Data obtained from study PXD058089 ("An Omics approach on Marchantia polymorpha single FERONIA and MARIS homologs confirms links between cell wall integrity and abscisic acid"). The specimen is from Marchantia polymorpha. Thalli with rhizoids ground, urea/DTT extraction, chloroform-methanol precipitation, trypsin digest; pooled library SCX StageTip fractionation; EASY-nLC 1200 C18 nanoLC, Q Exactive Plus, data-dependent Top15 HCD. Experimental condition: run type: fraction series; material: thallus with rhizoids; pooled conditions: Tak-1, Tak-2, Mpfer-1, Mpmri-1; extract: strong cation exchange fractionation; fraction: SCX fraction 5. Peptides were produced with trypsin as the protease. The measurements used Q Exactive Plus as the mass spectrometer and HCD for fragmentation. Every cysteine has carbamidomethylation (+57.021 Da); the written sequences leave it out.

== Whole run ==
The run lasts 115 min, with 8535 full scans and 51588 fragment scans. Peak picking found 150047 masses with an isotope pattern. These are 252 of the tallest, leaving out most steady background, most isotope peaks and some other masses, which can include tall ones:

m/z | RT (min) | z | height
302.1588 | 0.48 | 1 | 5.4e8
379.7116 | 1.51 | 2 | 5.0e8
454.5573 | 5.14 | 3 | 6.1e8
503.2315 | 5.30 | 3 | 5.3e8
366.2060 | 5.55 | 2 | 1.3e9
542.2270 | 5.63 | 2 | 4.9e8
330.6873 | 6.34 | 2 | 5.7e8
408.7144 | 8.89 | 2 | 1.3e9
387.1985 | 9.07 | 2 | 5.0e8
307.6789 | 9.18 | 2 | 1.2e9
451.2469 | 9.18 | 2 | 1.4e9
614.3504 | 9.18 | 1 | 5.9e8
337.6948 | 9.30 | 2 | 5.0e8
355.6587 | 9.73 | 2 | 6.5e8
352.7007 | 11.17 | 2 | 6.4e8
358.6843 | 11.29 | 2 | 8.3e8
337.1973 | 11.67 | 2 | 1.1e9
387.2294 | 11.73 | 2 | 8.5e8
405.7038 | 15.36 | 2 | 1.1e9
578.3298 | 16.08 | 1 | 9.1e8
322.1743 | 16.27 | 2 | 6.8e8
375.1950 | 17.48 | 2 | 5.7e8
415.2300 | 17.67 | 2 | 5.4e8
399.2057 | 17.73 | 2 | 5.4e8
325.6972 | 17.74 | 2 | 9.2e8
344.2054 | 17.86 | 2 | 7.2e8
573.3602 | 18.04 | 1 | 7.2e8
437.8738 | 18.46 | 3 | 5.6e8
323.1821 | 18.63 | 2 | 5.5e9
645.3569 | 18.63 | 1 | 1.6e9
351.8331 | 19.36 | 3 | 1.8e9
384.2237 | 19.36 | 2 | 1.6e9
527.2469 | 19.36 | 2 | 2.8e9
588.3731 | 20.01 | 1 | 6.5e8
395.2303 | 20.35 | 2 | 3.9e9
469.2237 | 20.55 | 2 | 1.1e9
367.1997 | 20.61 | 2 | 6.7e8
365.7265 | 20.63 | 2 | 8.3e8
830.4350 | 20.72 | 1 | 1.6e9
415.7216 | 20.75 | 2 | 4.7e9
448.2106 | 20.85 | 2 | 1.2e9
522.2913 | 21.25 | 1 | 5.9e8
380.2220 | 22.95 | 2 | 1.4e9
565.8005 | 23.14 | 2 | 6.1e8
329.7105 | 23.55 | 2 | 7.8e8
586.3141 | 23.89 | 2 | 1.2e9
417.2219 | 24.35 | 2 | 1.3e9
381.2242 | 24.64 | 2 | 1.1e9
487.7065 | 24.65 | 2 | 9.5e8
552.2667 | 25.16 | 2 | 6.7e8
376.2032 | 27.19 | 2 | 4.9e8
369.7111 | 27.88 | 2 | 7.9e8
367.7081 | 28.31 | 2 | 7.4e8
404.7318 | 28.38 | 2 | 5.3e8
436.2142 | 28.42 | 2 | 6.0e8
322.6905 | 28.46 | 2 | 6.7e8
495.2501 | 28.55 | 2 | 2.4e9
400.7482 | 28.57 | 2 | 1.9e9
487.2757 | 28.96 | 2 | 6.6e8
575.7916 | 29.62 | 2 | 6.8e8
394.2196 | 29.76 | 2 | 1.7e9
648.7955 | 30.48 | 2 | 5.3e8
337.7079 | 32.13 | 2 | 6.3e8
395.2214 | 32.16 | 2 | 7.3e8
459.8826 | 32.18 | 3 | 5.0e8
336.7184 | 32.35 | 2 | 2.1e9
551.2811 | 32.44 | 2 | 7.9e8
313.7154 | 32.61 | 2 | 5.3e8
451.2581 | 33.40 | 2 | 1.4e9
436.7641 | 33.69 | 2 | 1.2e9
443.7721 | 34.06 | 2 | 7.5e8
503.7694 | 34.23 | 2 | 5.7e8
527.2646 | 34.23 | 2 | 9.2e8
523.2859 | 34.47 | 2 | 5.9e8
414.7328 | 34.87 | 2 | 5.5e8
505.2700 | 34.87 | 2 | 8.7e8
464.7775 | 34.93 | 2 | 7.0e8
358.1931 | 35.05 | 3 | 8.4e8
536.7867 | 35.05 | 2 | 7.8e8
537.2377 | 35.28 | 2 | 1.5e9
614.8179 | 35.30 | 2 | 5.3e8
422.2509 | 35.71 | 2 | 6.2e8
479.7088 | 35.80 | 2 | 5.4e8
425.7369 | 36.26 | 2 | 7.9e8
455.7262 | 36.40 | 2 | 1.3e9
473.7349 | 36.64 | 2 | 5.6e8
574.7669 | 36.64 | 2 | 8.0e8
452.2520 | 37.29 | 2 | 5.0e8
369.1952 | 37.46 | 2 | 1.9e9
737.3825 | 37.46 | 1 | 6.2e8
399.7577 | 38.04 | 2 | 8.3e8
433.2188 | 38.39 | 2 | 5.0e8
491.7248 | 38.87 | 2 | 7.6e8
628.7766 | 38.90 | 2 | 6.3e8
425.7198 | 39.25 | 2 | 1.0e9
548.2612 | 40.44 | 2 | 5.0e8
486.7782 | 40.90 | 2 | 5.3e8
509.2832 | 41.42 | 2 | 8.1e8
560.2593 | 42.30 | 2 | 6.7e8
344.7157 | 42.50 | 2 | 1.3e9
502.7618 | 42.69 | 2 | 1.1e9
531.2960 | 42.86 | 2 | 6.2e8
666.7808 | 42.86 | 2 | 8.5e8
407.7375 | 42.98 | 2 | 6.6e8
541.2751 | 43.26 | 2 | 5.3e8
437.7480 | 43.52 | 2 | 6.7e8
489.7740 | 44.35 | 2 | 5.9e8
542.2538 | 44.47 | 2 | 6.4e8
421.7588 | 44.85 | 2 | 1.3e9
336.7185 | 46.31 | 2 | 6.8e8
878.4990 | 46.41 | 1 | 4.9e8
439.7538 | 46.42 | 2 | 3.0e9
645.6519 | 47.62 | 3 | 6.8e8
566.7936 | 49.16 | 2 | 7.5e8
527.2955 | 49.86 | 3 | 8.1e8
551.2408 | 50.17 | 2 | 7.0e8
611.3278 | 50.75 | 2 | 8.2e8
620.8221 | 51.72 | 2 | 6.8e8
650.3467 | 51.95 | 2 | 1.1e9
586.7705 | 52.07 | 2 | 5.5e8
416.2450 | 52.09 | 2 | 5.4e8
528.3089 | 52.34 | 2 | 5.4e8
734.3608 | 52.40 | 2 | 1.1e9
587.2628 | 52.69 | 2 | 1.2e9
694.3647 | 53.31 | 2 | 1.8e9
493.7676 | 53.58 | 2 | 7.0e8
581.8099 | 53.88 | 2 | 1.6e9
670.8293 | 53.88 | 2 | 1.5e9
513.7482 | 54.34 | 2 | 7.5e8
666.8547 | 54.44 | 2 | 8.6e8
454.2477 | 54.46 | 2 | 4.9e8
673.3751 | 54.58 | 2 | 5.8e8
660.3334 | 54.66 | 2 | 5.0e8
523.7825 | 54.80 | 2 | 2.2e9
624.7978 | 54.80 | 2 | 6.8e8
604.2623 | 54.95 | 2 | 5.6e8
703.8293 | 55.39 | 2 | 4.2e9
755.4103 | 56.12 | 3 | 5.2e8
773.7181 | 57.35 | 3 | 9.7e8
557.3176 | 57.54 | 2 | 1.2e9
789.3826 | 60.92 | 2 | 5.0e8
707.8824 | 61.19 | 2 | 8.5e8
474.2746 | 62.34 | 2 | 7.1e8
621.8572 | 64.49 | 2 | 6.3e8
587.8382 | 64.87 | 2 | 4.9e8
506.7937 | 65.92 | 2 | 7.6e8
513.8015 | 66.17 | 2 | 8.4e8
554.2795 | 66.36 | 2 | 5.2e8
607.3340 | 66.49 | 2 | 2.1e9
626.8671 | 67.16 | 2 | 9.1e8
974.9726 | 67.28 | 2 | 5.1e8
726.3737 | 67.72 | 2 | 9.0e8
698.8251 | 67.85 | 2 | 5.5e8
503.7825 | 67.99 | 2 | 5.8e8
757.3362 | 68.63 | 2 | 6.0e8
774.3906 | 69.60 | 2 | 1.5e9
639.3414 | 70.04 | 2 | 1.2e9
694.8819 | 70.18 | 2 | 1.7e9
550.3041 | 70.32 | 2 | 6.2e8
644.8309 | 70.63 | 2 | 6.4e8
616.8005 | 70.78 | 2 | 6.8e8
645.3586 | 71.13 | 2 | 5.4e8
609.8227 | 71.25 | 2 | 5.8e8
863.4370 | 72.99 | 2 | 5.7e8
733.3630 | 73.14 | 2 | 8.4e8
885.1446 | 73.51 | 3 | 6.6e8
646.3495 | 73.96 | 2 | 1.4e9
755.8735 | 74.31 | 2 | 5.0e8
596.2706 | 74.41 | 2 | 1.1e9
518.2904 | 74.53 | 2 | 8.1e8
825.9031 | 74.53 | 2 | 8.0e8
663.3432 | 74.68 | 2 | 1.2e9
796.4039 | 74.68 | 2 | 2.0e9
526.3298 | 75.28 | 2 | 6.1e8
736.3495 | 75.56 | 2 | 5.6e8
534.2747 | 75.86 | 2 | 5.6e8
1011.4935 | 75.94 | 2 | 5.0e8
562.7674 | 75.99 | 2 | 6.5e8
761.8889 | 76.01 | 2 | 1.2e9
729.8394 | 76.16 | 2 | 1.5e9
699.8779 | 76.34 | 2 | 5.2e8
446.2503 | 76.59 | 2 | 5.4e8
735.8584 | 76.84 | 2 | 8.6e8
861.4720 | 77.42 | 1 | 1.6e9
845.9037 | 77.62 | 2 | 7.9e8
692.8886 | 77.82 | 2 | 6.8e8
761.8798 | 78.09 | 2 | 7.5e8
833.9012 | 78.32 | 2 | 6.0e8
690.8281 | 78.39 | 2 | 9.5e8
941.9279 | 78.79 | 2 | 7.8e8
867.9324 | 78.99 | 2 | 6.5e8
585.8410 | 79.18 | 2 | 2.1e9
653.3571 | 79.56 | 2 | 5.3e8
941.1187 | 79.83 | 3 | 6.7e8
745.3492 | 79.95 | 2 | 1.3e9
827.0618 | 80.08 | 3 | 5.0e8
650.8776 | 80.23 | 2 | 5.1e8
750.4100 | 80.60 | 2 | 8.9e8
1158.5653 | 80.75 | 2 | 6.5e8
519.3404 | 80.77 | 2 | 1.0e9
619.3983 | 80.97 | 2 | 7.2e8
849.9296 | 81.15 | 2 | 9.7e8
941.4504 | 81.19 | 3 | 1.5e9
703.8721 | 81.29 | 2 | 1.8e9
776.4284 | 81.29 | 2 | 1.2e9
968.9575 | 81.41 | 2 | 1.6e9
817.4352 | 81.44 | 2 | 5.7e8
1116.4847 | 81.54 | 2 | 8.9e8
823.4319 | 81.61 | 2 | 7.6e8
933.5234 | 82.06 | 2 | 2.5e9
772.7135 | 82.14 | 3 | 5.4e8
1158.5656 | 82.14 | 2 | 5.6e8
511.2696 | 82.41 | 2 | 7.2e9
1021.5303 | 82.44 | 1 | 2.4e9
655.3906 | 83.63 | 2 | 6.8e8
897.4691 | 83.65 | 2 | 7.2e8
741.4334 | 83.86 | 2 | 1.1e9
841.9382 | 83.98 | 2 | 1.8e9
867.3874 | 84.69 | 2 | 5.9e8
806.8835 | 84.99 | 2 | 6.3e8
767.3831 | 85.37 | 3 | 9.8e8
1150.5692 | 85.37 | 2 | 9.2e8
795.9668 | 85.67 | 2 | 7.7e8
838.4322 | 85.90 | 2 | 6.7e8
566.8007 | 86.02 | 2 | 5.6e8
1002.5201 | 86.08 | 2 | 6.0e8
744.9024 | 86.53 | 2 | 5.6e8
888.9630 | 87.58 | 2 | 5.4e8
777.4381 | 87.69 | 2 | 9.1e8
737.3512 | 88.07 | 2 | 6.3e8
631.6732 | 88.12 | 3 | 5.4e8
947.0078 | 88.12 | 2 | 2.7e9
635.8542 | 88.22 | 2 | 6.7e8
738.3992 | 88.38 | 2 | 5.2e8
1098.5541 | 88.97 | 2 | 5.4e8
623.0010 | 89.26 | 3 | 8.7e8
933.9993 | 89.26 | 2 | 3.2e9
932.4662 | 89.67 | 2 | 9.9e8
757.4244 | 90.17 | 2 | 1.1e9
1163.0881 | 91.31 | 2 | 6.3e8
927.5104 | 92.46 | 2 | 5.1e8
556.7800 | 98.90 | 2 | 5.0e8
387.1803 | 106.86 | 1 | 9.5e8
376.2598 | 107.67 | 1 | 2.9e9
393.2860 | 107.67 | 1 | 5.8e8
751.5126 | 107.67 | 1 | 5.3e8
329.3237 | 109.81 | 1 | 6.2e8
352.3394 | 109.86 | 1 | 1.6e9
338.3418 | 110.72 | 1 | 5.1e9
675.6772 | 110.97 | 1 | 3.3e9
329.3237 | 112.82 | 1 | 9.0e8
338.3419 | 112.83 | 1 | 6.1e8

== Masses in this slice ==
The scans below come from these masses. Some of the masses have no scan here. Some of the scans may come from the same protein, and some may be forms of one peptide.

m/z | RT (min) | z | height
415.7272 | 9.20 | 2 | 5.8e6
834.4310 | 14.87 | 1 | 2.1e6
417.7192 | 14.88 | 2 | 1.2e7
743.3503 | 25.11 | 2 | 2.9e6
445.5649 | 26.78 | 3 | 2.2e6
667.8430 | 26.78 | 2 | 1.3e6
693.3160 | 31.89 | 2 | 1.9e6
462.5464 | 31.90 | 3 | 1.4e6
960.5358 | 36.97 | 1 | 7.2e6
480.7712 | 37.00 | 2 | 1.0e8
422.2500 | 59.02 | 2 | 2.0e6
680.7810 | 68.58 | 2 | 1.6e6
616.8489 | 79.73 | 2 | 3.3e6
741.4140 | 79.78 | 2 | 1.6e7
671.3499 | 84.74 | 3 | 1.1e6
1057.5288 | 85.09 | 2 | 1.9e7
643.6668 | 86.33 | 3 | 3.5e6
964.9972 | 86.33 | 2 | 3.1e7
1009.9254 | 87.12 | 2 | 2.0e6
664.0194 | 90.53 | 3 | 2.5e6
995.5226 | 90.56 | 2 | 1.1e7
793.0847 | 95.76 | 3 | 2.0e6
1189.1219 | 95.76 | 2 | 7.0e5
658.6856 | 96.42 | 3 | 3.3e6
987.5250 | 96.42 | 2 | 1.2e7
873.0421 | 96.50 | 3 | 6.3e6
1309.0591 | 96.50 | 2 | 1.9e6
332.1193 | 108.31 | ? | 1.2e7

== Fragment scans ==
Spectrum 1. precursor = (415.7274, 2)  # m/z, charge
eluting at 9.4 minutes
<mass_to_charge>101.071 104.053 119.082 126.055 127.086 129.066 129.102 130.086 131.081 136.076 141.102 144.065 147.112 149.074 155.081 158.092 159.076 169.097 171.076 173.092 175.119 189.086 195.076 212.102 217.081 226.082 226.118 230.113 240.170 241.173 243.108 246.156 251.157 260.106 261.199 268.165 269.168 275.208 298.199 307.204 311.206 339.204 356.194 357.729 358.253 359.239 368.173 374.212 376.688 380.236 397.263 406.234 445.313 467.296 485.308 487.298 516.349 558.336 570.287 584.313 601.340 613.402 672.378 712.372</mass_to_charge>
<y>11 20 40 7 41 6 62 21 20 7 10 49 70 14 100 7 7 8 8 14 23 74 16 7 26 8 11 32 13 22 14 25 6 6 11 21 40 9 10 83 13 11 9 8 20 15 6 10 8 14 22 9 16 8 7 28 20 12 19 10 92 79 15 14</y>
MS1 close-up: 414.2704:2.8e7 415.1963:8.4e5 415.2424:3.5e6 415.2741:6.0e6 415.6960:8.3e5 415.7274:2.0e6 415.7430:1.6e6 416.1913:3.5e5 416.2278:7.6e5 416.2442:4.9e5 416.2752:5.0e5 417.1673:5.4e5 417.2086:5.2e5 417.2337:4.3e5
Fragment matches:
mz,ion
175.119,y1 +R
246.156,y2 +A
374.212,y3 +Q
487.298,y4 +I
558.336,y5 +A
672.378,y6 +N
159.076,b2 +SA
158.092,y1-17
131.081,a2
101.071,imm Q
Candidate peptides: {"SANAIQAR": 0.90}
Protein: Pullulanase (AXG93_1130s1110, A0A176VFY2)

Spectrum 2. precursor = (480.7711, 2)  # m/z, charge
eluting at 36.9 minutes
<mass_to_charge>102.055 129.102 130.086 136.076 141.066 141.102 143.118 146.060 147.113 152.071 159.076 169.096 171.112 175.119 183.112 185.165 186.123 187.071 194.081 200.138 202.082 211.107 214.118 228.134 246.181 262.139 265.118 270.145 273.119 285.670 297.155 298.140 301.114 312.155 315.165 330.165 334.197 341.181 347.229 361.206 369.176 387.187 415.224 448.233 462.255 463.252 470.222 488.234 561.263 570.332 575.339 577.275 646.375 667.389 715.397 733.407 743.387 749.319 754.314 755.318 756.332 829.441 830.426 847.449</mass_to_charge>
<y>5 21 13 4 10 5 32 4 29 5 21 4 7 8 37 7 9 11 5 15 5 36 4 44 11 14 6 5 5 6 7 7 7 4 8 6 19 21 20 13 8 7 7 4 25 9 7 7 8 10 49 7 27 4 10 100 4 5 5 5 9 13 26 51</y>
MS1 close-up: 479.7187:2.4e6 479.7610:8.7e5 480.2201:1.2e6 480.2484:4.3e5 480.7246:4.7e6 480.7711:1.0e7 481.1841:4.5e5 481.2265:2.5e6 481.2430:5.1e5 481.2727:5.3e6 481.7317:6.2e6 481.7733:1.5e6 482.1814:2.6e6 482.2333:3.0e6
Fragment matches:
mz,ion
147.113,y1 +K
246.181,y2 +V
347.229,y3 +T
462.255,y4 +D
575.339,y5 +L
646.375,y6 +A
733.407,y7 +S
847.449,y8 +N
228.134,b2 +LN
315.165,b3 +S
129.102,y1-18
130.086,y1-17
715.397,y7-18
829.441,y8-18
830.426,y8-17
415.224,y8-18^2
211.107,b2-17
297.155,b3-18
298.140,b3-17
369.176,b4-17
200.138,a2
141.066,int. SA-18
159.076,int. SA
202.082,int. NS
273.119,int. NSA
312.155,int. LDT-18
330.165,int. LDT
387.187,int. SALD
Candidate peptides: {"LNSALDTVK": 0.99}
Protein: methylenetetrahydrofolate reductase (NADH) (AXG93_544s1010, A0A176VGK9)

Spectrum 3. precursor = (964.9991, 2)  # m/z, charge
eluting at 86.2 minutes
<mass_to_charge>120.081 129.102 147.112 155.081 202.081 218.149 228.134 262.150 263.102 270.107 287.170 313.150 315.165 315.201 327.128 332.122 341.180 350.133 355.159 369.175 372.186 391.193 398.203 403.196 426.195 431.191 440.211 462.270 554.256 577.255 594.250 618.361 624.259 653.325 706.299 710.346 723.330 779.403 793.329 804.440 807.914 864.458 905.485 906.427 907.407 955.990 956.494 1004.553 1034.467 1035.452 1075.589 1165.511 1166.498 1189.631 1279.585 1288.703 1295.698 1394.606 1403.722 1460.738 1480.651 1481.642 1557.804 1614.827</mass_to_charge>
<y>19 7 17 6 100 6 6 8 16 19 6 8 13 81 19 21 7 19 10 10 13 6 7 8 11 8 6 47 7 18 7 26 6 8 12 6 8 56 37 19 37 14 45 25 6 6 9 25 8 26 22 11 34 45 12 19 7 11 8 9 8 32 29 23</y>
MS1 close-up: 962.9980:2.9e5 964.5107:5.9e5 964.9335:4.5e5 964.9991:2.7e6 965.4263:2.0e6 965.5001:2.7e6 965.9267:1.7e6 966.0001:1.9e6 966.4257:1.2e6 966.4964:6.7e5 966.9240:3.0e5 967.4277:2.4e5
Fragment matches:
mz,ion
147.112,y1 +K
218.149,y2 +A
315.201,y3 +P
462.270,y4 +F
618.361,y6 +GV
804.440,y7 +W
905.485,y8 +T
1004.553,y9 +V
1075.589,y10 +A
1189.631,y11 +N
1288.703,y12 +V
1403.722,y13 +D
1460.738,y14 +G
1557.804,y15 +P
779.403,y15^2
1614.827,y16 +G
807.914,y16^2
864.458,y17^2 +I
202.081,b2 +SN
315.165,b3 +I
372.186,b4 +G
129.102,y1-18
355.159,b4-17
624.259,b7-17
723.330,b8-17
287.170,a3
955.990,p-18^2
155.081,int. GP
228.134,int. NI
270.107,int. PGD
327.128,int. GPGD
369.175,int. PGDV
554.256,int. PGDVNA
120.081,imm F
956.494,p-18^2 isotope
Candidate peptides: {"SNIGPGDVNAVTWGVFPAK": 0.99}
Protein: methylenetetrahydrofolate reductase (NADH) (AXG93_544s1010, A0A176VGK9)

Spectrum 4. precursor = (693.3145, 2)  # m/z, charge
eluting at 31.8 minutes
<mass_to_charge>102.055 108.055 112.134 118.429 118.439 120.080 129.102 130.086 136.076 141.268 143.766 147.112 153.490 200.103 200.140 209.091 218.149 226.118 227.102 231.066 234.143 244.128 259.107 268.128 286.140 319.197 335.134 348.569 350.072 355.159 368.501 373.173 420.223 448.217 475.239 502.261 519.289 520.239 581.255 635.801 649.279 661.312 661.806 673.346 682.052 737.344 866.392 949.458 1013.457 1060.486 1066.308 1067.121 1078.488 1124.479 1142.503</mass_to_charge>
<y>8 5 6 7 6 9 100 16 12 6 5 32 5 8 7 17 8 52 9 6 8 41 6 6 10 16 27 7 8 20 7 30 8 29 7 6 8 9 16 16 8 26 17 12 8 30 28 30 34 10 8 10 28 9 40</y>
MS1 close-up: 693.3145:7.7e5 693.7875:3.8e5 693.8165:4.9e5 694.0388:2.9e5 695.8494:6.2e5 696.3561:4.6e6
Fragment matches:
mz,ion
147.112,y1 +K
218.149,y2 +A
319.197,y3 +T
581.255,y5 +M(+15.99)D
737.344,y7 +GV
866.392,y8 +E
1013.457,y9 +F
1142.503,y10 +E
635.801,y11^2 +K
244.128,b2 +DK
373.173,b3 +E
520.239,b4 +F
649.279,b5 +E
129.102,y1-18
130.086,y1-17
200.140,y2-18
673.346,y7-64
949.458,y9-64
1124.479,y10-18
226.118,b2-18
227.102,b2-17
355.159,b3-18
661.312,p-64^2
268.128,int. EGV-18
286.140,int. EGV
102.055,imm E
120.080,imm F
Candidate peptides: {"DKEFEGVM(+15.99)DTAK": 0.99}
Protein: Pullulanase (AXG93_1130s1110, A0A176VFY2)

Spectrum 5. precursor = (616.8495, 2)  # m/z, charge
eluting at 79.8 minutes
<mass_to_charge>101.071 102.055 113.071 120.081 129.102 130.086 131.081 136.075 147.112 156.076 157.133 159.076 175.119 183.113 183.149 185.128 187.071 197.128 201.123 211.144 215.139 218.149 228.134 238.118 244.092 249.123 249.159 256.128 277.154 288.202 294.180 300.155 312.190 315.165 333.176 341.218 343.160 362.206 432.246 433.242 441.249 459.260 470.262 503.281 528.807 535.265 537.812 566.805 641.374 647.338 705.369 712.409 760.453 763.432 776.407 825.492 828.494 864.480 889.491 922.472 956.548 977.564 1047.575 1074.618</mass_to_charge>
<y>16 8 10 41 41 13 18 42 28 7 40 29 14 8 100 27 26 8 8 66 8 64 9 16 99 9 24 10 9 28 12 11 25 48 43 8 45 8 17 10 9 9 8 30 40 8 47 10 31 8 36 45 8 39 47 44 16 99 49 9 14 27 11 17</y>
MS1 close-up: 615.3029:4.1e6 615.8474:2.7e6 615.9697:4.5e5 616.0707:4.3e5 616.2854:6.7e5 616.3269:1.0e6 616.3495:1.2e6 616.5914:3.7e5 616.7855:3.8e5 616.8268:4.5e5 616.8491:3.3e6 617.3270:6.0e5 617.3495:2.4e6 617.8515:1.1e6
Fragment matches:
mz,ion
147.112,y1 +K
218.149,y2 +A
333.176,y3 +N(+0.98)
432.246,y4 +V
503.281,y5 +A
763.432,y7 +FI
864.480,y8 +T
977.564,y9 +L
1074.618,y10 +P
537.812,y10^2
159.076,b2 +GT
256.128,b3 +P
470.262,b5 +LT
129.102,y1-18
130.086,y1-17
201.123,y2-17
315.165,y3-18
528.807,y10-18^2
238.118,b3-18
131.081,a2
228.134,a3
294.180,int. TPL-18
312.190,int. TPL
362.206,int. LTF
433.242,int. TFIA
459.260,int. PLTF
120.081,imm F
Candidate peptides: {"GTPLTFIAVN(+0.98)AK": 0.99}
Protein: methylenetetrahydrofolate reductase (NADH) (AXG93_544s1010, A0A176VGK9)

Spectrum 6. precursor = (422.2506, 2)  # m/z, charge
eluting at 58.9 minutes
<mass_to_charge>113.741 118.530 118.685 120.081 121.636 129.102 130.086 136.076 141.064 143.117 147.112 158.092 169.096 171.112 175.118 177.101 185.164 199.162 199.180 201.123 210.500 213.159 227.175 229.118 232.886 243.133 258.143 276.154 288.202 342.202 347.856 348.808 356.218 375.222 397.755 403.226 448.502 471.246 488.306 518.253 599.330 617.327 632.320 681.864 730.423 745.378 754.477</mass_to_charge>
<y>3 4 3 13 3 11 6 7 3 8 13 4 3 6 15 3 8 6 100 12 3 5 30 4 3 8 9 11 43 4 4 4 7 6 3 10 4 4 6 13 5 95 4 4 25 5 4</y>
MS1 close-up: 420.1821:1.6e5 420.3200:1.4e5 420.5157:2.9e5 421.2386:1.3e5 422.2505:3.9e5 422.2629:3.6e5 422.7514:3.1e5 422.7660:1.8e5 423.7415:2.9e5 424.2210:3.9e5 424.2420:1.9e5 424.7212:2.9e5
Fragment matches:
mz,ion
175.118,y1 +R
288.202,y2 +L
403.226,y3 +D
518.253,y4 +D
617.327,y5 +V
227.175,b2 +LI
158.092,y1-17
199.180,a2
185.164,int. IV-28
201.123,int. DL-28
213.159,int. IV
229.118,int. DL
Candidate peptides: {"LIVDDLR": 0.99}
Protein: Pullulanase (AXG93_1130s1110, A0A176VFY2)

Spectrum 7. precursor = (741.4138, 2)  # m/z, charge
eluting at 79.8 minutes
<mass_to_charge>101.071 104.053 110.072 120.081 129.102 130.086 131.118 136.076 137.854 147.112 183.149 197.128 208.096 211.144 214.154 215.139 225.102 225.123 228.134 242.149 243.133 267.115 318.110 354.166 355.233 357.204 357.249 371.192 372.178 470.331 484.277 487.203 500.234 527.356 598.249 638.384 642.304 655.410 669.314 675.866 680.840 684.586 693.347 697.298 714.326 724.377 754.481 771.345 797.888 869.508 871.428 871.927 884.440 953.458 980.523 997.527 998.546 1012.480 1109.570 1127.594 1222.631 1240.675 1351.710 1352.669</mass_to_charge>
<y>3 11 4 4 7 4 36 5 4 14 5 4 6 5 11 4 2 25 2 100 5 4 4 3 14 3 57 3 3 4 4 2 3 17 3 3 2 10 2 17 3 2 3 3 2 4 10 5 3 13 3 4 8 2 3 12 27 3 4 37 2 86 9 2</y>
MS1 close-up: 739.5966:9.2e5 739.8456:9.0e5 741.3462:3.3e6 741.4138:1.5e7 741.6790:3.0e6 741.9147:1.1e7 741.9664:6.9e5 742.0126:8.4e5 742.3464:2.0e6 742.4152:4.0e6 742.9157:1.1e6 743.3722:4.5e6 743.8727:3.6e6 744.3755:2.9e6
Fragment matches:
mz,ion
147.112,y1 +K
357.249,y3 +PI
470.331,y4 +L
527.356,y5 +G
655.410,y6 +Q
754.481,y7 +V
869.508,y8 +D
998.546,y9 +E
1127.594,y10 +E
1240.675,y11 +L
242.149,b2 +IQ
355.233,b3 +L
484.277,b4 +E
1222.631,b11
129.102,y1-18
130.086,y1-17
638.384,y6-17
1109.570,y10-18
1351.710,y12-17
675.866,y12-18^2
225.123,b2-17
214.154,a2
183.149,int. LP-28
211.144,int. LP
215.139,int. LE-28
228.134,int. VQ
243.133,int. LE
354.166,int. LEE-18
371.192,int. QLE
372.178,int. LEE
487.203,int. LEED
500.234,int. QLEE
101.071,imm Q
Candidate peptides: {"IQLEEDVQGLPIK": 0.99}
Protein: Pullulanase (AXG93_1130s1110, A0A176VFY2)

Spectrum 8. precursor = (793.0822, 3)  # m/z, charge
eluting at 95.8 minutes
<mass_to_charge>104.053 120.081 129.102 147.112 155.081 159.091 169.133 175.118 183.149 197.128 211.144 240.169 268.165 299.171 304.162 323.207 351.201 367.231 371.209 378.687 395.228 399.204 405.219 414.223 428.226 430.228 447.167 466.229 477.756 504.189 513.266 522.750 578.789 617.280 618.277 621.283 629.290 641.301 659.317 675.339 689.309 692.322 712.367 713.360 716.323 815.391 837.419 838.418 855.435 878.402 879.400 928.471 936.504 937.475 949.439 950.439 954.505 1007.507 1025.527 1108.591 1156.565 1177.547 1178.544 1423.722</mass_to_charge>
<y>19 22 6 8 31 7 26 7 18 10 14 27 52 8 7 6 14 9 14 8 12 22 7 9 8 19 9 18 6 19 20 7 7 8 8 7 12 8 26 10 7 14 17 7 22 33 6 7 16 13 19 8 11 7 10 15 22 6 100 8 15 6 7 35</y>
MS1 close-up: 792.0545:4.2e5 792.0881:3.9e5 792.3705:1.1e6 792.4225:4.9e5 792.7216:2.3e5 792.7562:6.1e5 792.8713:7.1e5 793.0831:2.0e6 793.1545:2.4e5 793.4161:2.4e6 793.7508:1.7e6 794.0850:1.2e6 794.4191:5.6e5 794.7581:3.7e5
Fragment matches:
mz,ion
147.112,y1 +K
351.201,y3 +GF
466.229,y4 +N(+0.98)
629.290,y5 +Y
716.323,y6 +S
815.391,y7 +V
928.471,y8 +I
1025.527,y9 +P
513.266,y9^2
1156.565,y10 +M
578.789,y10^2
1423.722,y13 +PGI
712.367,y13^2
299.171,b3 +QIG
659.317,b6 +ISC
855.435,b8 +PV
954.505,b9 +V
129.102,y1-18
1007.507,y9-18
395.228,b4-17
641.301,b6-18
837.419,b8-18
838.418,b8-17
937.475,b9-17
155.081,int. PG
169.133,int. PV-28
183.149,int. PI-28
197.128,int. PV
211.144,int. PI
268.165,int. PGI
367.231,int. VPGI
399.204,int. PGIM
104.053,imm M
120.081,imm F
Candidate peptides: {"QIGISCPVVPGIMPIVSYN(+0.98)GFK": 0.99}
Protein: methylenetetrahydrofolate reductase (NADH) (AXG93_544s1010, A0A176VGK9)

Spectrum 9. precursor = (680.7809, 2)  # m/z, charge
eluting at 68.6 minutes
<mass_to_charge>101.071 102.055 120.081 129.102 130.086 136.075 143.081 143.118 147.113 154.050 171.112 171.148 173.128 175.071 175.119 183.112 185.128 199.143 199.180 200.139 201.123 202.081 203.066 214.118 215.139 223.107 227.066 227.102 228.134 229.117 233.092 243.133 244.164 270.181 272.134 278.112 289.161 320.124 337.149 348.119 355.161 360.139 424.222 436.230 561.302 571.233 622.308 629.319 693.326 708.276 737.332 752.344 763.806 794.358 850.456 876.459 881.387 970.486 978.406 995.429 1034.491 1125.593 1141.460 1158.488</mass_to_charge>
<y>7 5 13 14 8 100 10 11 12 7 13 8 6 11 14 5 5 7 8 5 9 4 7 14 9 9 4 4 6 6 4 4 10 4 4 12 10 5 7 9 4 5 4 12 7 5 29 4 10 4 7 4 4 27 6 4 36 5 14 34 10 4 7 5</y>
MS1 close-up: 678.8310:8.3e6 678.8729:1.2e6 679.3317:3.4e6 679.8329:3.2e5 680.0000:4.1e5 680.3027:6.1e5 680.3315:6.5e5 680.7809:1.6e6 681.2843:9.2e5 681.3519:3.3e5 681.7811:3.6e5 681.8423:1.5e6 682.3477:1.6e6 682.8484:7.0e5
Fragment matches:
mz,ion
175.119,y1 +R
289.161,y2 +N
436.230,y3 +F
622.308,y4 +W
737.332,y5 +D
794.358,y6 +G
881.387,y7 +S
995.429,y8 +N
1158.488,y9 +Y
203.066,b2 +DS
272.134,y2-17
978.406,y8-17
1141.460,y9-17
571.233,y9-17^2
348.119,b3-18
175.071,a2
202.081,int. NS
278.112,int. YN
120.081,imm F
136.075,imm Y
Candidate peptides: {"DSYNSGDWFNR": 0.99}
Protein: Pullulanase (AXG93_1130s1110, A0A176VFY2)

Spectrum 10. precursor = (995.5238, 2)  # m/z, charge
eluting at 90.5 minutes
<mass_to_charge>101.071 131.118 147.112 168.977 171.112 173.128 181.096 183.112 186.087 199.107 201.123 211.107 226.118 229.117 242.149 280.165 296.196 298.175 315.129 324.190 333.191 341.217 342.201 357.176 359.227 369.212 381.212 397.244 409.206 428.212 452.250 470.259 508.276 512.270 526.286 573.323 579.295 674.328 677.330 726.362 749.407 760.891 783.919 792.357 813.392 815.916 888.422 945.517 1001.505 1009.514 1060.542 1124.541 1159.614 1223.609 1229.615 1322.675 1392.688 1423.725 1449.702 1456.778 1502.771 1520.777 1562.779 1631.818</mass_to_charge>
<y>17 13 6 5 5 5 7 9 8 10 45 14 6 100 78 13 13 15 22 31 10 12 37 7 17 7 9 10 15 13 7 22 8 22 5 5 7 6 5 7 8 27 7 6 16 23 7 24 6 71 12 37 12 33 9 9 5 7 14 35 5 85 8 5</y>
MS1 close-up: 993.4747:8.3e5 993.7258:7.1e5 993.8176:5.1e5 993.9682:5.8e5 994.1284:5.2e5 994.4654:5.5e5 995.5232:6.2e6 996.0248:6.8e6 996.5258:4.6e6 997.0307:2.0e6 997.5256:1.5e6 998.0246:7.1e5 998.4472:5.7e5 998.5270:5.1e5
Fragment matches:
mz,ion
147.112,y1 +K
333.191,y2 +W
579.295,y4 +M(+15.99)V
726.362,y5 +F
813.392,y6 +S
1009.514,y8 +PV
1124.541,y9 +D
1223.609,y10 +V
1322.675,y11 +V
1423.725,y12 +T
1520.777,y13 +P
760.891,y13^2
229.117,b2 +EV
342.201,b3 +I
470.259,b4 +Q
945.517,y8-64
1060.542,y9-64
1159.614,y10-64
1456.778,y13-64
1502.771,y13-18
1631.818,y14-17
815.916,y14-18^2
211.107,b2-18
324.190,b3-18
452.250,b4-18
201.123,a2
171.112,int. PT-28
181.096,int. PT-18
199.107,int. PT
226.118,int. QP
242.149,int. IQ
280.165,int. PTV-18
298.175,int. PTV
341.217,int. VIQ
397.244,int. PTVV
512.270,int. PTVVD
677.330,int. PVSFM(+15.99)V
101.071,imm Q
Candidate peptides: {"EVIQPTVVDPVSFM(+15.99)VWK": 0.99}
Protein: methylenetetrahydrofolate reductase (NADH) (AXG93_544s1010, A0A176VGK9)
Likely also present: ANEILGYDLLDVCVNGPK/2 at m/z 995.50, with b2 186.087, b3 315.129, b4 428.212, y6 674.328, y8 888.422, y9 1001.505, y11 1229.615, y13 1449.702, y14 1562.779

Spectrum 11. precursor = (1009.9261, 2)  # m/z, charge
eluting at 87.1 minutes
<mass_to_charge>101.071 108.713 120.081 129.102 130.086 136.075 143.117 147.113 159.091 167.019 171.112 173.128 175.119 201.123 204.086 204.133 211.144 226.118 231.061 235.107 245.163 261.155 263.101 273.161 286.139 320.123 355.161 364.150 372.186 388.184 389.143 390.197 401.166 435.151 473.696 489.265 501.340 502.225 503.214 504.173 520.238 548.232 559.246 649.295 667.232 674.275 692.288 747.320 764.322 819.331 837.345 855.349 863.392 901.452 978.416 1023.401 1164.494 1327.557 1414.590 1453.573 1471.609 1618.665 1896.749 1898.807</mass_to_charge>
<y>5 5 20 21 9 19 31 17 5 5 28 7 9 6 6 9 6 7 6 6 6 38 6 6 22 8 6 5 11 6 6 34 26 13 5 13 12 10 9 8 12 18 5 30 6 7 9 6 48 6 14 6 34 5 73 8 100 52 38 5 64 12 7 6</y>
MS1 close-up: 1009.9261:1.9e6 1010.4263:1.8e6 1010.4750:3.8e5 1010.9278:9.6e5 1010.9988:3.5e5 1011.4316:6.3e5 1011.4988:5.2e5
Fragment matches:
mz,ion
147.113,y1 +K
204.133,y2 +G
261.155,y3 +G
390.197,y4 +E
489.265,y5 +V
649.295,y6 +C
764.322,y7 +D
863.392,y8 +V
978.416,y9 +D
1164.494,y10 +W
1327.557,y11 +Y
1414.590,y12 +S
1471.609,y13 +G
1618.665,y14 +F
171.112,b2 +GL
286.139,b3 +D
401.166,b4 +D
548.232,b5 +F
692.288,b7 +GS
855.349,b8 +Y
129.102,y1-18
130.086,y1-17
372.186,y4-18
674.275,b7-18
837.345,b8-18
143.117,a2
520.238,a5
231.061,int. DD
235.107,int. DF-28
263.101,int. DF
320.123,int. DFG
435.151,int. DDFG
504.173,int. DCVE
120.081,imm F
136.075,imm Y
159.091,imm W
Candidate peptides: {"GLDDFGSYWDVDCVEGGK": 0.99}
Protein: Pullulanase (AXG93_1130s1110, A0A176VFY2)

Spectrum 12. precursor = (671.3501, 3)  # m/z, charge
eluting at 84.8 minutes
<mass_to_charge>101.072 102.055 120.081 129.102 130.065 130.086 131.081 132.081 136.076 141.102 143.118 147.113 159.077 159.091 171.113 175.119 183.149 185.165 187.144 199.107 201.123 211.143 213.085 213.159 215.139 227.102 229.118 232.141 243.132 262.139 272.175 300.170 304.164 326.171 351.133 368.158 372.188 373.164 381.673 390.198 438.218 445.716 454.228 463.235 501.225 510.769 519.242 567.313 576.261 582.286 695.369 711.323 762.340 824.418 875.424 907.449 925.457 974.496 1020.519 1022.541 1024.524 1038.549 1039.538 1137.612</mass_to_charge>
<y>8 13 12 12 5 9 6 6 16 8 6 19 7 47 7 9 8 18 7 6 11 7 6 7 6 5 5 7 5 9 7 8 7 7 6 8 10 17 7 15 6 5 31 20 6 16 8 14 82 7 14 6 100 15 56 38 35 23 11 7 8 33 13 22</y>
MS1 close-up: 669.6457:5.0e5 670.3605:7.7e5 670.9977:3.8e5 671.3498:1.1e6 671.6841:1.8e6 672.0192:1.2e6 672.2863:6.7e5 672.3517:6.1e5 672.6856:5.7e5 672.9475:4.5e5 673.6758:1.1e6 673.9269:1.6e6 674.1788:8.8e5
Fragment matches:
mz,ion
147.113,y1 +K
262.139,y2 +D
390.198,y3 +Q
519.242,y4 +E
576.261,y5 +G
762.340,y6 +W
381.673,y6^2
875.424,y7 +I
438.218,y7^2
974.496,y8 +V
211.143,b2 +IP
567.313,b5 +EVQ
695.369,b6 +Q
824.418,b7 +E
925.457,b8 +T
1038.549,b9 +L
1137.612,b10 +V
129.102,y1-18
130.086,y1-17
372.188,y3-18
501.225,y4-18
373.164,y6-17^2
907.449,b8-18
1020.519,b9-18
183.149,a2
185.165,int. LV-28
187.144,int. TL-28
199.107,int. PE-28
201.123,int. EV-28
213.159,int. LV
215.139,int. TL
227.102,int. PE
229.118,int. EV
272.175,int. IW-28
300.170,int. IW
326.171,int. PEV
454.228,int. PEVQ
582.286,int. PEVQQ
101.072,imm Q
102.055,imm E
159.091,imm W
Candidate peptides: {"IPEVQQETLVIWGEQDK": 0.99}
Protein: AB hydrolase-1 domain-containing protein (Mp_7g14470, A0AAF6BZJ4)

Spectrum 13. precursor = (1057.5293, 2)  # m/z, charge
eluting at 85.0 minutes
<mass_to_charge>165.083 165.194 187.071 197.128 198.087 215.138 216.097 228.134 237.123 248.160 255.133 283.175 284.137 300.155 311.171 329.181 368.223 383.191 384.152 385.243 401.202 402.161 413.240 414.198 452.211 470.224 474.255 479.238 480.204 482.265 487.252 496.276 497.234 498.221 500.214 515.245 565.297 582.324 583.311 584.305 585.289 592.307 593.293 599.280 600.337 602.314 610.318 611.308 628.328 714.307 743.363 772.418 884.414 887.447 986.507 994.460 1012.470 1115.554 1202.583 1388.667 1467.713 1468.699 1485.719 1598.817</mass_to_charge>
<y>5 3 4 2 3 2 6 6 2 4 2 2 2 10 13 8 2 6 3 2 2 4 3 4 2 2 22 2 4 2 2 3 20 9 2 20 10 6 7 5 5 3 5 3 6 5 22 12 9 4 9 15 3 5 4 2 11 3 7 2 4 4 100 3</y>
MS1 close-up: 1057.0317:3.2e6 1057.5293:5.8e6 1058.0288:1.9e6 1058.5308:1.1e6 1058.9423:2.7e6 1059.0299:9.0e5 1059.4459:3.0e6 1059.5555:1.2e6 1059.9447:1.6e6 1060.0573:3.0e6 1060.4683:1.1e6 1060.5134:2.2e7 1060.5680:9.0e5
Fragment matches:
mz,ion
248.160,y2 +TK
474.255,y4 +PE
602.314,y5 +Q
772.418,y7 +GL
887.447,y8 +D
986.507,y9 +V
1115.554,y10 +E
1202.583,y11 +S
1388.667,y12 +W
1485.719,y13 +P
743.363,y13^2
187.071,b2 +GE
300.155,b3 +I
414.198,b4 +N
515.245,b5 +T
628.328,b6 +I
584.305,y5-18
585.289,y5-17
1467.713,y13-18
1468.699,y13-17
497.234,b5-18
498.221,b5-17
610.318,b6-18
611.308,b6-17
487.252,a5
600.337,a6
197.128,int. TI-18
198.087,int. NT-18
215.138,int. TI
216.097,int. NT
228.134,int. IN
284.137,int. PW
311.171,int. INT-18
329.181,int. INT
500.214,int. PWSE
599.280,int. PWSEV
714.307,int. PWSEVD
Candidate peptides: {"GEINTIPWSEVDGLQPETK via the M+1 peak": 0.99}
Protein: methylenetetrahydrofolate reductase (NADH) (AXG93_544s1010, A0A176VGK9)

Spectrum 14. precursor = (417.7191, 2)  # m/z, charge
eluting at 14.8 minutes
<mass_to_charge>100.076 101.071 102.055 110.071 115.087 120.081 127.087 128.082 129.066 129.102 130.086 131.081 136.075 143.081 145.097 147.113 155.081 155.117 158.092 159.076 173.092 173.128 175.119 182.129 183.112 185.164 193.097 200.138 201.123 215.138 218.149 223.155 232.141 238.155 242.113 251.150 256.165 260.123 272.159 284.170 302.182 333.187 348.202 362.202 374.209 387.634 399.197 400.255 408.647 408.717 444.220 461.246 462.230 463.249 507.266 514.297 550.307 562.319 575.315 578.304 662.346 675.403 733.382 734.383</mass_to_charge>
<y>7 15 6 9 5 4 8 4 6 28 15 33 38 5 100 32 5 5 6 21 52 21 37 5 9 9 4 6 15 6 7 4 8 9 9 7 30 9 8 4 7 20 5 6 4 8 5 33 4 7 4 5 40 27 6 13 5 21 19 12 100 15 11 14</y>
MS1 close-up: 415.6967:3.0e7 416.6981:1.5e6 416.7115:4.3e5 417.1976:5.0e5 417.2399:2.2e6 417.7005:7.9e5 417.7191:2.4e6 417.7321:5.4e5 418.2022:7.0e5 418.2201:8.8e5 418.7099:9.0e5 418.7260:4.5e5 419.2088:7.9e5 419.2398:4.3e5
Fragment matches:
mz,ion
175.119,y1 +R
333.187,y3 +SA
462.230,y4 +E
575.315,y5 +L
662.346,y6 +S
733.382,y7 +A
173.092,b2 +TA
260.123,b3 +S
158.092,y1-17
444.220,y4-18
155.081,b2-18
242.113,b3-18
145.097,a2
408.717,p-18^2
173.128,int. SL-28
183.112,int. SL-18
201.123,int. SL
102.055,imm E
Candidate peptides: {"TASLESAR": 0.99}
Protein: Uncharacterized protein (AXG93_4009s1180, A0A176W2B1)
Likely also present: SALVTGGTK/2 at m/z 417.24, with y1 147.113, b2 159.076, b3 272.159, y4 362.202, y5 463.249, y6 562.319, y7 675.403

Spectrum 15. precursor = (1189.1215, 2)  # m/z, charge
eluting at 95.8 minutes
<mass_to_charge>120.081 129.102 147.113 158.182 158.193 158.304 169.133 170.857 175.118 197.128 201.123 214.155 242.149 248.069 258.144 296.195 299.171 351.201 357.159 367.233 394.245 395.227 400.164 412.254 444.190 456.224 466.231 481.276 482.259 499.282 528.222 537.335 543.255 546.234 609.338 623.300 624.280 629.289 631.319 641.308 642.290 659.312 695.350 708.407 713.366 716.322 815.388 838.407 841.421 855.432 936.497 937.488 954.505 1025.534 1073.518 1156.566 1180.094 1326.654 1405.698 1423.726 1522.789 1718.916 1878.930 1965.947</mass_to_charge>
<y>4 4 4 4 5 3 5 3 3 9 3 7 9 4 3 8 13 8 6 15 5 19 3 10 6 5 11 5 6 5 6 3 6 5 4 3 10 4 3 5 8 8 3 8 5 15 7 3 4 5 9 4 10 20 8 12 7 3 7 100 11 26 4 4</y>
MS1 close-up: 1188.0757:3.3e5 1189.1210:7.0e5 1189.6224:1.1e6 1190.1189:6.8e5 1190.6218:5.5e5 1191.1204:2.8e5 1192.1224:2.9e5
Same neutral mass as scan 8, at another charge and at about the same time. Shared peaks include scan 8's y3, y4, y5, y6, y7, y9, y10 and y13.
Fragment matches:
mz,ion
147.113,y1 +K
351.201,y3 +GF
466.231,y4 +N(+0.98)
629.289,y5 +Y
716.322,y6 +S
815.388,y7 +V
1025.534,y9 +PI
1156.566,y10 +M
1326.654,y12 +GI
1423.726,y13 +P
1522.789,y14 +V
1718.916,y16 +PV
1878.930,y17 +C
1965.947,y18 +S
242.149,b2 +QI
299.171,b3 +G
412.254,b4 +I
499.282,b5 +S
659.312,b6 +C
855.432,b8 +PV
954.505,b9 +V
129.102,y1-18
1405.698,y13-18
394.245,b4-18
395.227,b4-17
481.276,b5-18
482.259,b5-17
641.308,b6-18
642.290,b6-17
838.407,b8-17
936.497,b9-18
937.488,b9-17
214.155,a2
631.319,a6
1180.094,p-18^2
169.133,int. PV-28
197.128,int. PV
201.123,int. IS
248.069,int. SC
258.144,int. GIS
296.195,int. PVV
357.159,int. CPV
367.233,int. VPGI
444.190,int. SCPV
456.224,int. CPVV
609.338,int. PGIMPI
120.081,imm F
Candidate peptides: {"QIGISCPVVPGIMPIVSYN(+0.98)GFK": 0.99}
Protein: methylenetetrahydrofolate reductase (NADH) (AXG93_544s1010, A0A176VGK9)

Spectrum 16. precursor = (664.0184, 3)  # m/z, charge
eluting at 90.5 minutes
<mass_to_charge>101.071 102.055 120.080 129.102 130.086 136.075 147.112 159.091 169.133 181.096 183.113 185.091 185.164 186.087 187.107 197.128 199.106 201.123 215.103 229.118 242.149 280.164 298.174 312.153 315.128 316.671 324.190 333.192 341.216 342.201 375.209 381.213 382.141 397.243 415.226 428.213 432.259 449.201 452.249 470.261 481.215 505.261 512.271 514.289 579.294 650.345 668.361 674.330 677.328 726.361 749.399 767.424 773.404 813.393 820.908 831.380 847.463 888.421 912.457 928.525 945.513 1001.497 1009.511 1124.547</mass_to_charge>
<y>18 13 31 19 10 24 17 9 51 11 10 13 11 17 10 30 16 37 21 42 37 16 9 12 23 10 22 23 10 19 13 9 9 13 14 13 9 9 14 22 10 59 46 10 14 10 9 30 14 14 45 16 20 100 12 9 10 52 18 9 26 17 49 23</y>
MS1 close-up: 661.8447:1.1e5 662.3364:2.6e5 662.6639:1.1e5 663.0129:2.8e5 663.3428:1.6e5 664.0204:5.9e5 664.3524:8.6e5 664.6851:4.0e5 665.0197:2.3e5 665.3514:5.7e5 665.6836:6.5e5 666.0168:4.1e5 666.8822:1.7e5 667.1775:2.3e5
Same neutral mass as scan 10, at another charge and at about the same time. Shared peaks include scan 10's b4, y1, y2, y4, y5, y6, y8 and y9.
Fragment matches:
mz,ion
147.112,y1 +K
333.192,y2 +W
432.259,y3 +V
579.294,y4 +M(+15.99)
726.361,y5 +F
813.393,y6 +S
912.457,y7 +V
1009.511,y8 +P
505.261,y8^2
1124.547,y9 +D
229.118,b2 +EV
342.201,b3 +I
470.261,b4 +Q
668.361,b6 +PT
767.424,b7 +V
129.102,y1-18
130.086,y1-17
415.226,y3-17
749.399,y6-64
945.513,y8-64
324.190,b3-18
452.249,b4-18
650.345,b6-18
102.055,a1
201.123,a2
169.133,int. PV-28
181.096,int. PT-18
187.107,int. VS
197.128,int. PV
199.106,int. PT
215.103,int. VD
242.149,int. IQ
280.164,int. PTV-18
298.174,int. PTV
312.153,int. VDP
341.216,int. VIQ
382.141,int. SFM(+15.99)
397.243,int. PTVV
512.271,int. PTVVD
677.328,int. PVSFM(+15.99)V
101.071,imm Q
120.080,imm F
159.091,imm W
Candidate peptides: {"EVIQPTVVDPVSFM(+15.99)VWK": 0.99}
Protein: methylenetetrahydrofolate reductase (NADH) (AXG93_544s1010, A0A176VGK9)

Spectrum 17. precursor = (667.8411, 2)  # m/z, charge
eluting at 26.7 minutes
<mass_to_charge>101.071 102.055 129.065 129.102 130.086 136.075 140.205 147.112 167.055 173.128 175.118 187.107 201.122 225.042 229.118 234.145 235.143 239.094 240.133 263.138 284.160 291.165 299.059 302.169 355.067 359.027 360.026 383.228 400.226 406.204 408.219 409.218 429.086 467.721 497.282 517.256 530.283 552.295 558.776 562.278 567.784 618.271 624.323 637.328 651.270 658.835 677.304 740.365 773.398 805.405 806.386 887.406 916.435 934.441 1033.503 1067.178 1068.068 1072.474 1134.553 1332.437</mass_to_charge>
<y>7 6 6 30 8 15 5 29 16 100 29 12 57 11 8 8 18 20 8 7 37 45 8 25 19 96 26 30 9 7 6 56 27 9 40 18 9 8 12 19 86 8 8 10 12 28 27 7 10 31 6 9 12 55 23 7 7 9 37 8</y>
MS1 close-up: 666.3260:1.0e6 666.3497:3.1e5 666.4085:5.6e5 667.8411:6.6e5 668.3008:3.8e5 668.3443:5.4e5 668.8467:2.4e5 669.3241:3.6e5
Fragment matches:
mz,ion
147.112,y1 +K
234.145,y2 +S
291.165,y3 +G
562.278,y6 +GVD
677.304,y7 +D
805.405,y8 +K
934.441,y9 +E
467.721,y9^2
1033.503,y10 +V
517.256,y10^2
1134.553,y11 +T
567.784,y11^2
624.323,y12^2 +L
201.122,b2 +SL
302.169,b3 +T
530.283,b5 +VE
773.398,b7 +KD
129.102,y1-18
130.086,y1-17
916.435,y9-18
558.776,y11-18^2
284.160,b3-18
383.228,b4-18
173.128,a2
658.835,p-18^2
229.118,int. VE
102.055,imm E
Candidate peptides: {"SLTVEKDGVDGSK": 0.99}
Protein: Pullulanase (AXG93_1130s1110, A0A176VFY2)

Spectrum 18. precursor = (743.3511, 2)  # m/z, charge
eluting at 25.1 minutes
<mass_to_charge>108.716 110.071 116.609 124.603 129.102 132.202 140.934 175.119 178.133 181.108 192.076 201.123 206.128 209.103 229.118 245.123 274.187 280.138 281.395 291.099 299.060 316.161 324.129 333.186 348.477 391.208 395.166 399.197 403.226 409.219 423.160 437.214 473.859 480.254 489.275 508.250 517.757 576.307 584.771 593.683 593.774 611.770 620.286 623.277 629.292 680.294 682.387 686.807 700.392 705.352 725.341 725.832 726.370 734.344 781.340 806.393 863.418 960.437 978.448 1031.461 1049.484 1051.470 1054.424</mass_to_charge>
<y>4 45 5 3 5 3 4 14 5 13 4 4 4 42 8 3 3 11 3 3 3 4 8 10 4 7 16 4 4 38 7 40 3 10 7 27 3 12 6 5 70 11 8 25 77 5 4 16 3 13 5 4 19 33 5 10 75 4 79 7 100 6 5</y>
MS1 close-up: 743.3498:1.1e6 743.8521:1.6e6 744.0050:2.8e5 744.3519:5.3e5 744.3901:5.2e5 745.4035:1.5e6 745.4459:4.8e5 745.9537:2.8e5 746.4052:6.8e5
Fragment matches: no ion series assigned
Candidate peptides: unknown

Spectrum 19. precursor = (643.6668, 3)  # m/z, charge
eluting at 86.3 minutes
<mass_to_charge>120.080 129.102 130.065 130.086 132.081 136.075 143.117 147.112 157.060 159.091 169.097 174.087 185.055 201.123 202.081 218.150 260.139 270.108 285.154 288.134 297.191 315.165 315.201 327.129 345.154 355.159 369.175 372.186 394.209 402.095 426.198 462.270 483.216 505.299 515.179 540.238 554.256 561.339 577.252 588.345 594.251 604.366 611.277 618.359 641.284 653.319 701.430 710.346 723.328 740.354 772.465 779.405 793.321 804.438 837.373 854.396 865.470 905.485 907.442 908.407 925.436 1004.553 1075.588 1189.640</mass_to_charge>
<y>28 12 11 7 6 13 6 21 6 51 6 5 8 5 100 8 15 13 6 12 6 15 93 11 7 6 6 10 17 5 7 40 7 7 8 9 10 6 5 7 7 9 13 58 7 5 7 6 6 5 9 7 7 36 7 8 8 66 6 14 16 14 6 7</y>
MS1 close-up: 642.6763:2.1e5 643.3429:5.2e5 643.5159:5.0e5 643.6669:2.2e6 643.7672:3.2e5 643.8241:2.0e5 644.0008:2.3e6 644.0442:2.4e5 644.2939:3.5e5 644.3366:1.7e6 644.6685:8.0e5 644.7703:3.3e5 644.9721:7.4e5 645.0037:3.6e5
The same neutral mass as scan 3, at another charge and at about the same time. The peaks in common include that scan's y4, y6, y7, y8, y9, y10, y11 and y15^2.
Fragment matches:
mz,ion
147.112,y1 +K
218.150,y2 +A
315.201,y3 +P
462.270,y4 +F
561.339,y5 +V
618.359,y6 +G
804.438,y7 +W
905.485,y8 +T
1004.553,y9 +V
1075.588,y10 +A
1189.640,y11 +N
779.405,y15^2
202.081,b2 +SN
315.165,b3 +I
372.186,b4 +G
641.284,b7 +PGD
740.354,b8 +V
854.396,b9 +N
925.436,b10 +A
129.102,y1-18
130.086,y1-17
201.123,y2-17
297.191,y3-18
394.209,y7-17^2
185.055,b2-17
355.159,b4-17
723.328,b8-17
837.373,b9-17
908.407,b10-17
174.087,a2
169.097,int. PA
260.139,int. TW-28
270.108,int. PGD
285.154,int. NIG
288.134,int. TW
327.129,int. GPGD
345.154,int. TWG
369.175,int. PGDV
483.216,int. PGDVN
554.256,int. PGDVNA
120.080,imm F
159.091,imm W
Candidate peptides: {"SNIGPGDVNAVTWGVFPAK": 0.99}
Protein: methylenetetrahydrofolate reductase (NADH) (AXG93_544s1010, A0A176VGK9)

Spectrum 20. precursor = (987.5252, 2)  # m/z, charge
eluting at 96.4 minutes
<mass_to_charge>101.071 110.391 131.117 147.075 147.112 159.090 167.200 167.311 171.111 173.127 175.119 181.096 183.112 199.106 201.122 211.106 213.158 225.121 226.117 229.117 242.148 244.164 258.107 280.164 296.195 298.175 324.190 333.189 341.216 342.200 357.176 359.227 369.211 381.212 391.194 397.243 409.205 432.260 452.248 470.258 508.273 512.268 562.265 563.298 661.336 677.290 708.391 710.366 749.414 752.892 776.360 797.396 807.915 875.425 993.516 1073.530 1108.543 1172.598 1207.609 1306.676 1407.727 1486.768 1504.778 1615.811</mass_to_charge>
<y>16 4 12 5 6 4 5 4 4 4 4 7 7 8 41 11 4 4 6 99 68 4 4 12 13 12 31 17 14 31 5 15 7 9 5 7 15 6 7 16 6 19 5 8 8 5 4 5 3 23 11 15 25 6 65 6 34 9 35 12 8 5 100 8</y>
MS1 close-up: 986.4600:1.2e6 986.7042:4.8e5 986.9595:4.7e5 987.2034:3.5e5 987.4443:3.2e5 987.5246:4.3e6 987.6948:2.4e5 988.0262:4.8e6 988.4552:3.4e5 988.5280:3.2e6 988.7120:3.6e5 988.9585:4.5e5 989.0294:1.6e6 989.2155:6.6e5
Against scan 10, the neutral mass is about 16.00 Da lighter. Shared peaks include scan 10's b2, b3, b4, y1 and y2. Moved by the same mass: that scan's y4 to 563.298, y5 to 710.366, y6 to 797.396, y8 to 993.516, y9 to 1108.543.
Fragment matches:
mz,ion
147.112,y1 +K
333.189,y2 +W
432.260,y3 +V
563.298,y4 +M
710.366,y5 +F
797.396,y6 +S
993.516,y8 +PV
1108.543,y9 +D
1207.609,y10 +V
1306.676,y11 +V
1407.727,y12 +T
1504.778,y13 +P
752.892,y13^2
229.117,b2 +EV
342.200,b3 +I
470.258,b4 +Q
1486.768,y13-18
1615.811,y14-17
807.915,y14-18^2
211.106,b2-18
324.190,b3-18
452.248,b4-18
749.414,b7-18
201.122,a2
171.111,int. PT-28
181.096,int. PT-18
199.106,int. PT
213.158,int. VI
226.117,int. QP
242.148,int. IQ
280.164,int. PTV-18
298.175,int. PTV
341.216,int. VIQ
397.243,int. PTVV
512.268,int. PTVVD
562.265,int. PVSFM
661.336,int. PVSFMV
101.071,imm Q
159.090,imm W
Candidate peptides: {"EVIQPTVVDPVSFMVWK": 0.99}
Protein: methylenetetrahydrofolate reductase (NADH) (AXG93_544s1010, A0A176VGK9)

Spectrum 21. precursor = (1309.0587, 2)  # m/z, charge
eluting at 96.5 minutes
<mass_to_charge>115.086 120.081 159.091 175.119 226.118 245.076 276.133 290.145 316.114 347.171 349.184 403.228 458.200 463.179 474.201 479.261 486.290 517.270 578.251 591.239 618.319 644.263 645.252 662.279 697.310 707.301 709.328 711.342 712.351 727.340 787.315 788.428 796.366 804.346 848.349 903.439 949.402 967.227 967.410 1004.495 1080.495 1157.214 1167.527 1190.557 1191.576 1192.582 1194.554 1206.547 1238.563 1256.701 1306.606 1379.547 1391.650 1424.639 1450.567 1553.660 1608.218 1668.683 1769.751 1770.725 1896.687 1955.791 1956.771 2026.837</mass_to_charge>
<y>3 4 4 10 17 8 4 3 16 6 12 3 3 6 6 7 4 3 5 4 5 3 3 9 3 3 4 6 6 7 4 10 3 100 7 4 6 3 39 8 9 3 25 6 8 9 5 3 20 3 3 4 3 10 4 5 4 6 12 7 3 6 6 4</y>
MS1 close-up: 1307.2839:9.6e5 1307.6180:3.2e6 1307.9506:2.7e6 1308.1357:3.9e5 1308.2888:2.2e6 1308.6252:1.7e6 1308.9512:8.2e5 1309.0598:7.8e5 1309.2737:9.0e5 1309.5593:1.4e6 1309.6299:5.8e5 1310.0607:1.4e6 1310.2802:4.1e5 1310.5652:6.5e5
Fragment matches:
mz,ion
175.119,y1 +R
349.184,y3 +SS
578.251,y5 +ND
707.301,y6 +E
804.346,y7 +P
967.410,y8 +Y
1080.495,y9 +L
1167.527,y10 +S
1238.563,y11 +A
1424.639,y12 +W
1553.660,y13 +E
1769.751,y15 +TD
245.076,b2 +DE
316.114,b3 +A
463.179,b4 +F
591.239,b5 +Q
662.279,b6 +A
848.349,b7 +W
949.402,b8 +T
1379.547,b11 +DEW
1450.567,b12 +A
787.315,y7-17
644.263,b6-18
645.252,b6-17
276.133,int. FQ
347.171,int. AFQ
120.081,imm F
159.091,imm W
Candidate peptides: {"DEAFQAWTDEWASLYPENDSSR": 0.99}
Protein: methylenetetrahydrofolate reductase (NADH) (AXG93_544s1010, A0A176VGK9)

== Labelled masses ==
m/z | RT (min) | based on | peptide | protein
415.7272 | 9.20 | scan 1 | SANAIQAR | Pullulanase (A0A176VFY2)
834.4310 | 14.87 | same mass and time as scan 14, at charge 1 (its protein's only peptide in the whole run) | TASLESAR | Uncharacterized protein (A0A176W2B1) (rests on one peptide)
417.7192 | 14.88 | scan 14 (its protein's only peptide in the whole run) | TASLESAR | Uncharacterized protein (A0A176W2B1) (rests on one peptide)
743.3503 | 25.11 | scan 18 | not assigned | -
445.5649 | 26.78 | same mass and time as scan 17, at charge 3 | SLTVEKDGVDGSK | Pullulanase (A0A176VFY2)
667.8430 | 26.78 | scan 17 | SLTVEKDGVDGSK | Pullulanase (A0A176VFY2)
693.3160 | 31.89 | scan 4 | DKEFEGVM(+15.99)DTAK | Pullulanase (A0A176VFY2)
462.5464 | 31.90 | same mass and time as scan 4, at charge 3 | DKEFEGVM(+15.99)DTAK | Pullulanase (A0A176VFY2)
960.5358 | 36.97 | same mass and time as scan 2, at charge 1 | LNSALDTVK | methylenetetrahydrofolate reductase (NADH) (A0A176VGK9)
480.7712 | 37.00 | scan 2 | LNSALDTVK | methylenetetrahydrofolate reductase (NADH) (A0A176VGK9)
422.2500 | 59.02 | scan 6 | LIVDDLR | Pullulanase (A0A176VFY2)
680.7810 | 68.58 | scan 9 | DSYNSGDWFNR | Pullulanase (A0A176VFY2)
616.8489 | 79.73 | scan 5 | GTPLTFIAVN(+0.98)AK | methylenetetrahydrofolate reductase (NADH) (A0A176VGK9)
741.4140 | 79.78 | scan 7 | IQLEEDVQGLPIK | Pullulanase (A0A176VFY2)
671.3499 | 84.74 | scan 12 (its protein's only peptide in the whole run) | IPEVQQETLVIWGEQDK | AB hydrolase-1 domain-containing protein (A0AAF6BZJ4) (rests on one peptide)
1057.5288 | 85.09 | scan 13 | GEINTIPWSEVDGLQPETK via the M+1 peak | methylenetetrahydrofolate reductase (NADH) (A0A176VGK9)
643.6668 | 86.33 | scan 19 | SNIGPGDVNAVTWGVFPAK | methylenetetrahydrofolate reductase (NADH) (A0A176VGK9)
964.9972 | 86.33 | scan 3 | SNIGPGDVNAVTWGVFPAK | methylenetetrahydrofolate reductase (NADH) (A0A176VGK9)
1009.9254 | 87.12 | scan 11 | GLDDFGSYWDVDCVEGGK | Pullulanase (A0A176VFY2)
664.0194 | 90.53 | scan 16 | EVIQPTVVDPVSFM(+15.99)VWK | methylenetetrahydrofolate reductase (NADH) (A0A176VGK9)
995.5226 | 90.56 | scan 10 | EVIQPTVVDPVSFM(+15.99)VWK | methylenetetrahydrofolate reductase (NADH) (A0A176VGK9)
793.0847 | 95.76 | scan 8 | QIGISCPVVPGIMPIVSYN(+0.98)GFK | methylenetetrahydrofolate reductase (NADH) (A0A176VGK9)
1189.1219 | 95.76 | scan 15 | QIGISCPVVPGIMPIVSYN(+0.98)GFK | methylenetetrahydrofolate reductase (NADH) (A0A176VGK9)
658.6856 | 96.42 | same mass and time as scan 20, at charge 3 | EVIQPTVVDPVSFMVWK | methylenetetrahydrofolate reductase (NADH) (A0A176VGK9)
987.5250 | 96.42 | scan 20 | EVIQPTVVDPVSFMVWK | methylenetetrahydrofolate reductase (NADH) (A0A176VGK9)
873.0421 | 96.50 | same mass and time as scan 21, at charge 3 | DEAFQAWTDEWASLYPENDSSR | methylenetetrahydrofolate reductase (NADH) (A0A176VGK9)
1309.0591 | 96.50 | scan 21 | DEAFQAWTDEWASLYPENDSSR | methylenetetrahydrofolate reductase (NADH) (A0A176VGK9)
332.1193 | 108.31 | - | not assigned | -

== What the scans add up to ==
- Scans 1, 4, 6, 7, 9, 11 and 17: 7 peptides of Pullulanase (AXG93_1130s1110, A0A176VFY2). These scans cover residues 294-311, 321-332, 406-418, 862-868, 901-913, 1107-1117 and 1184-1191 of its 1293 residues.
- Scans 2, 3, 5, 8, 10, 13, 15, 16, 19, 20 and 21: 7 peptides of methylenetetrahydrofolate reductase (NADH) (AXG93_544s1010, A0A176VGK9). These scans cover residues 92-100, 210-231, 404-422, 488-499 and 504-561 of its 592 residues.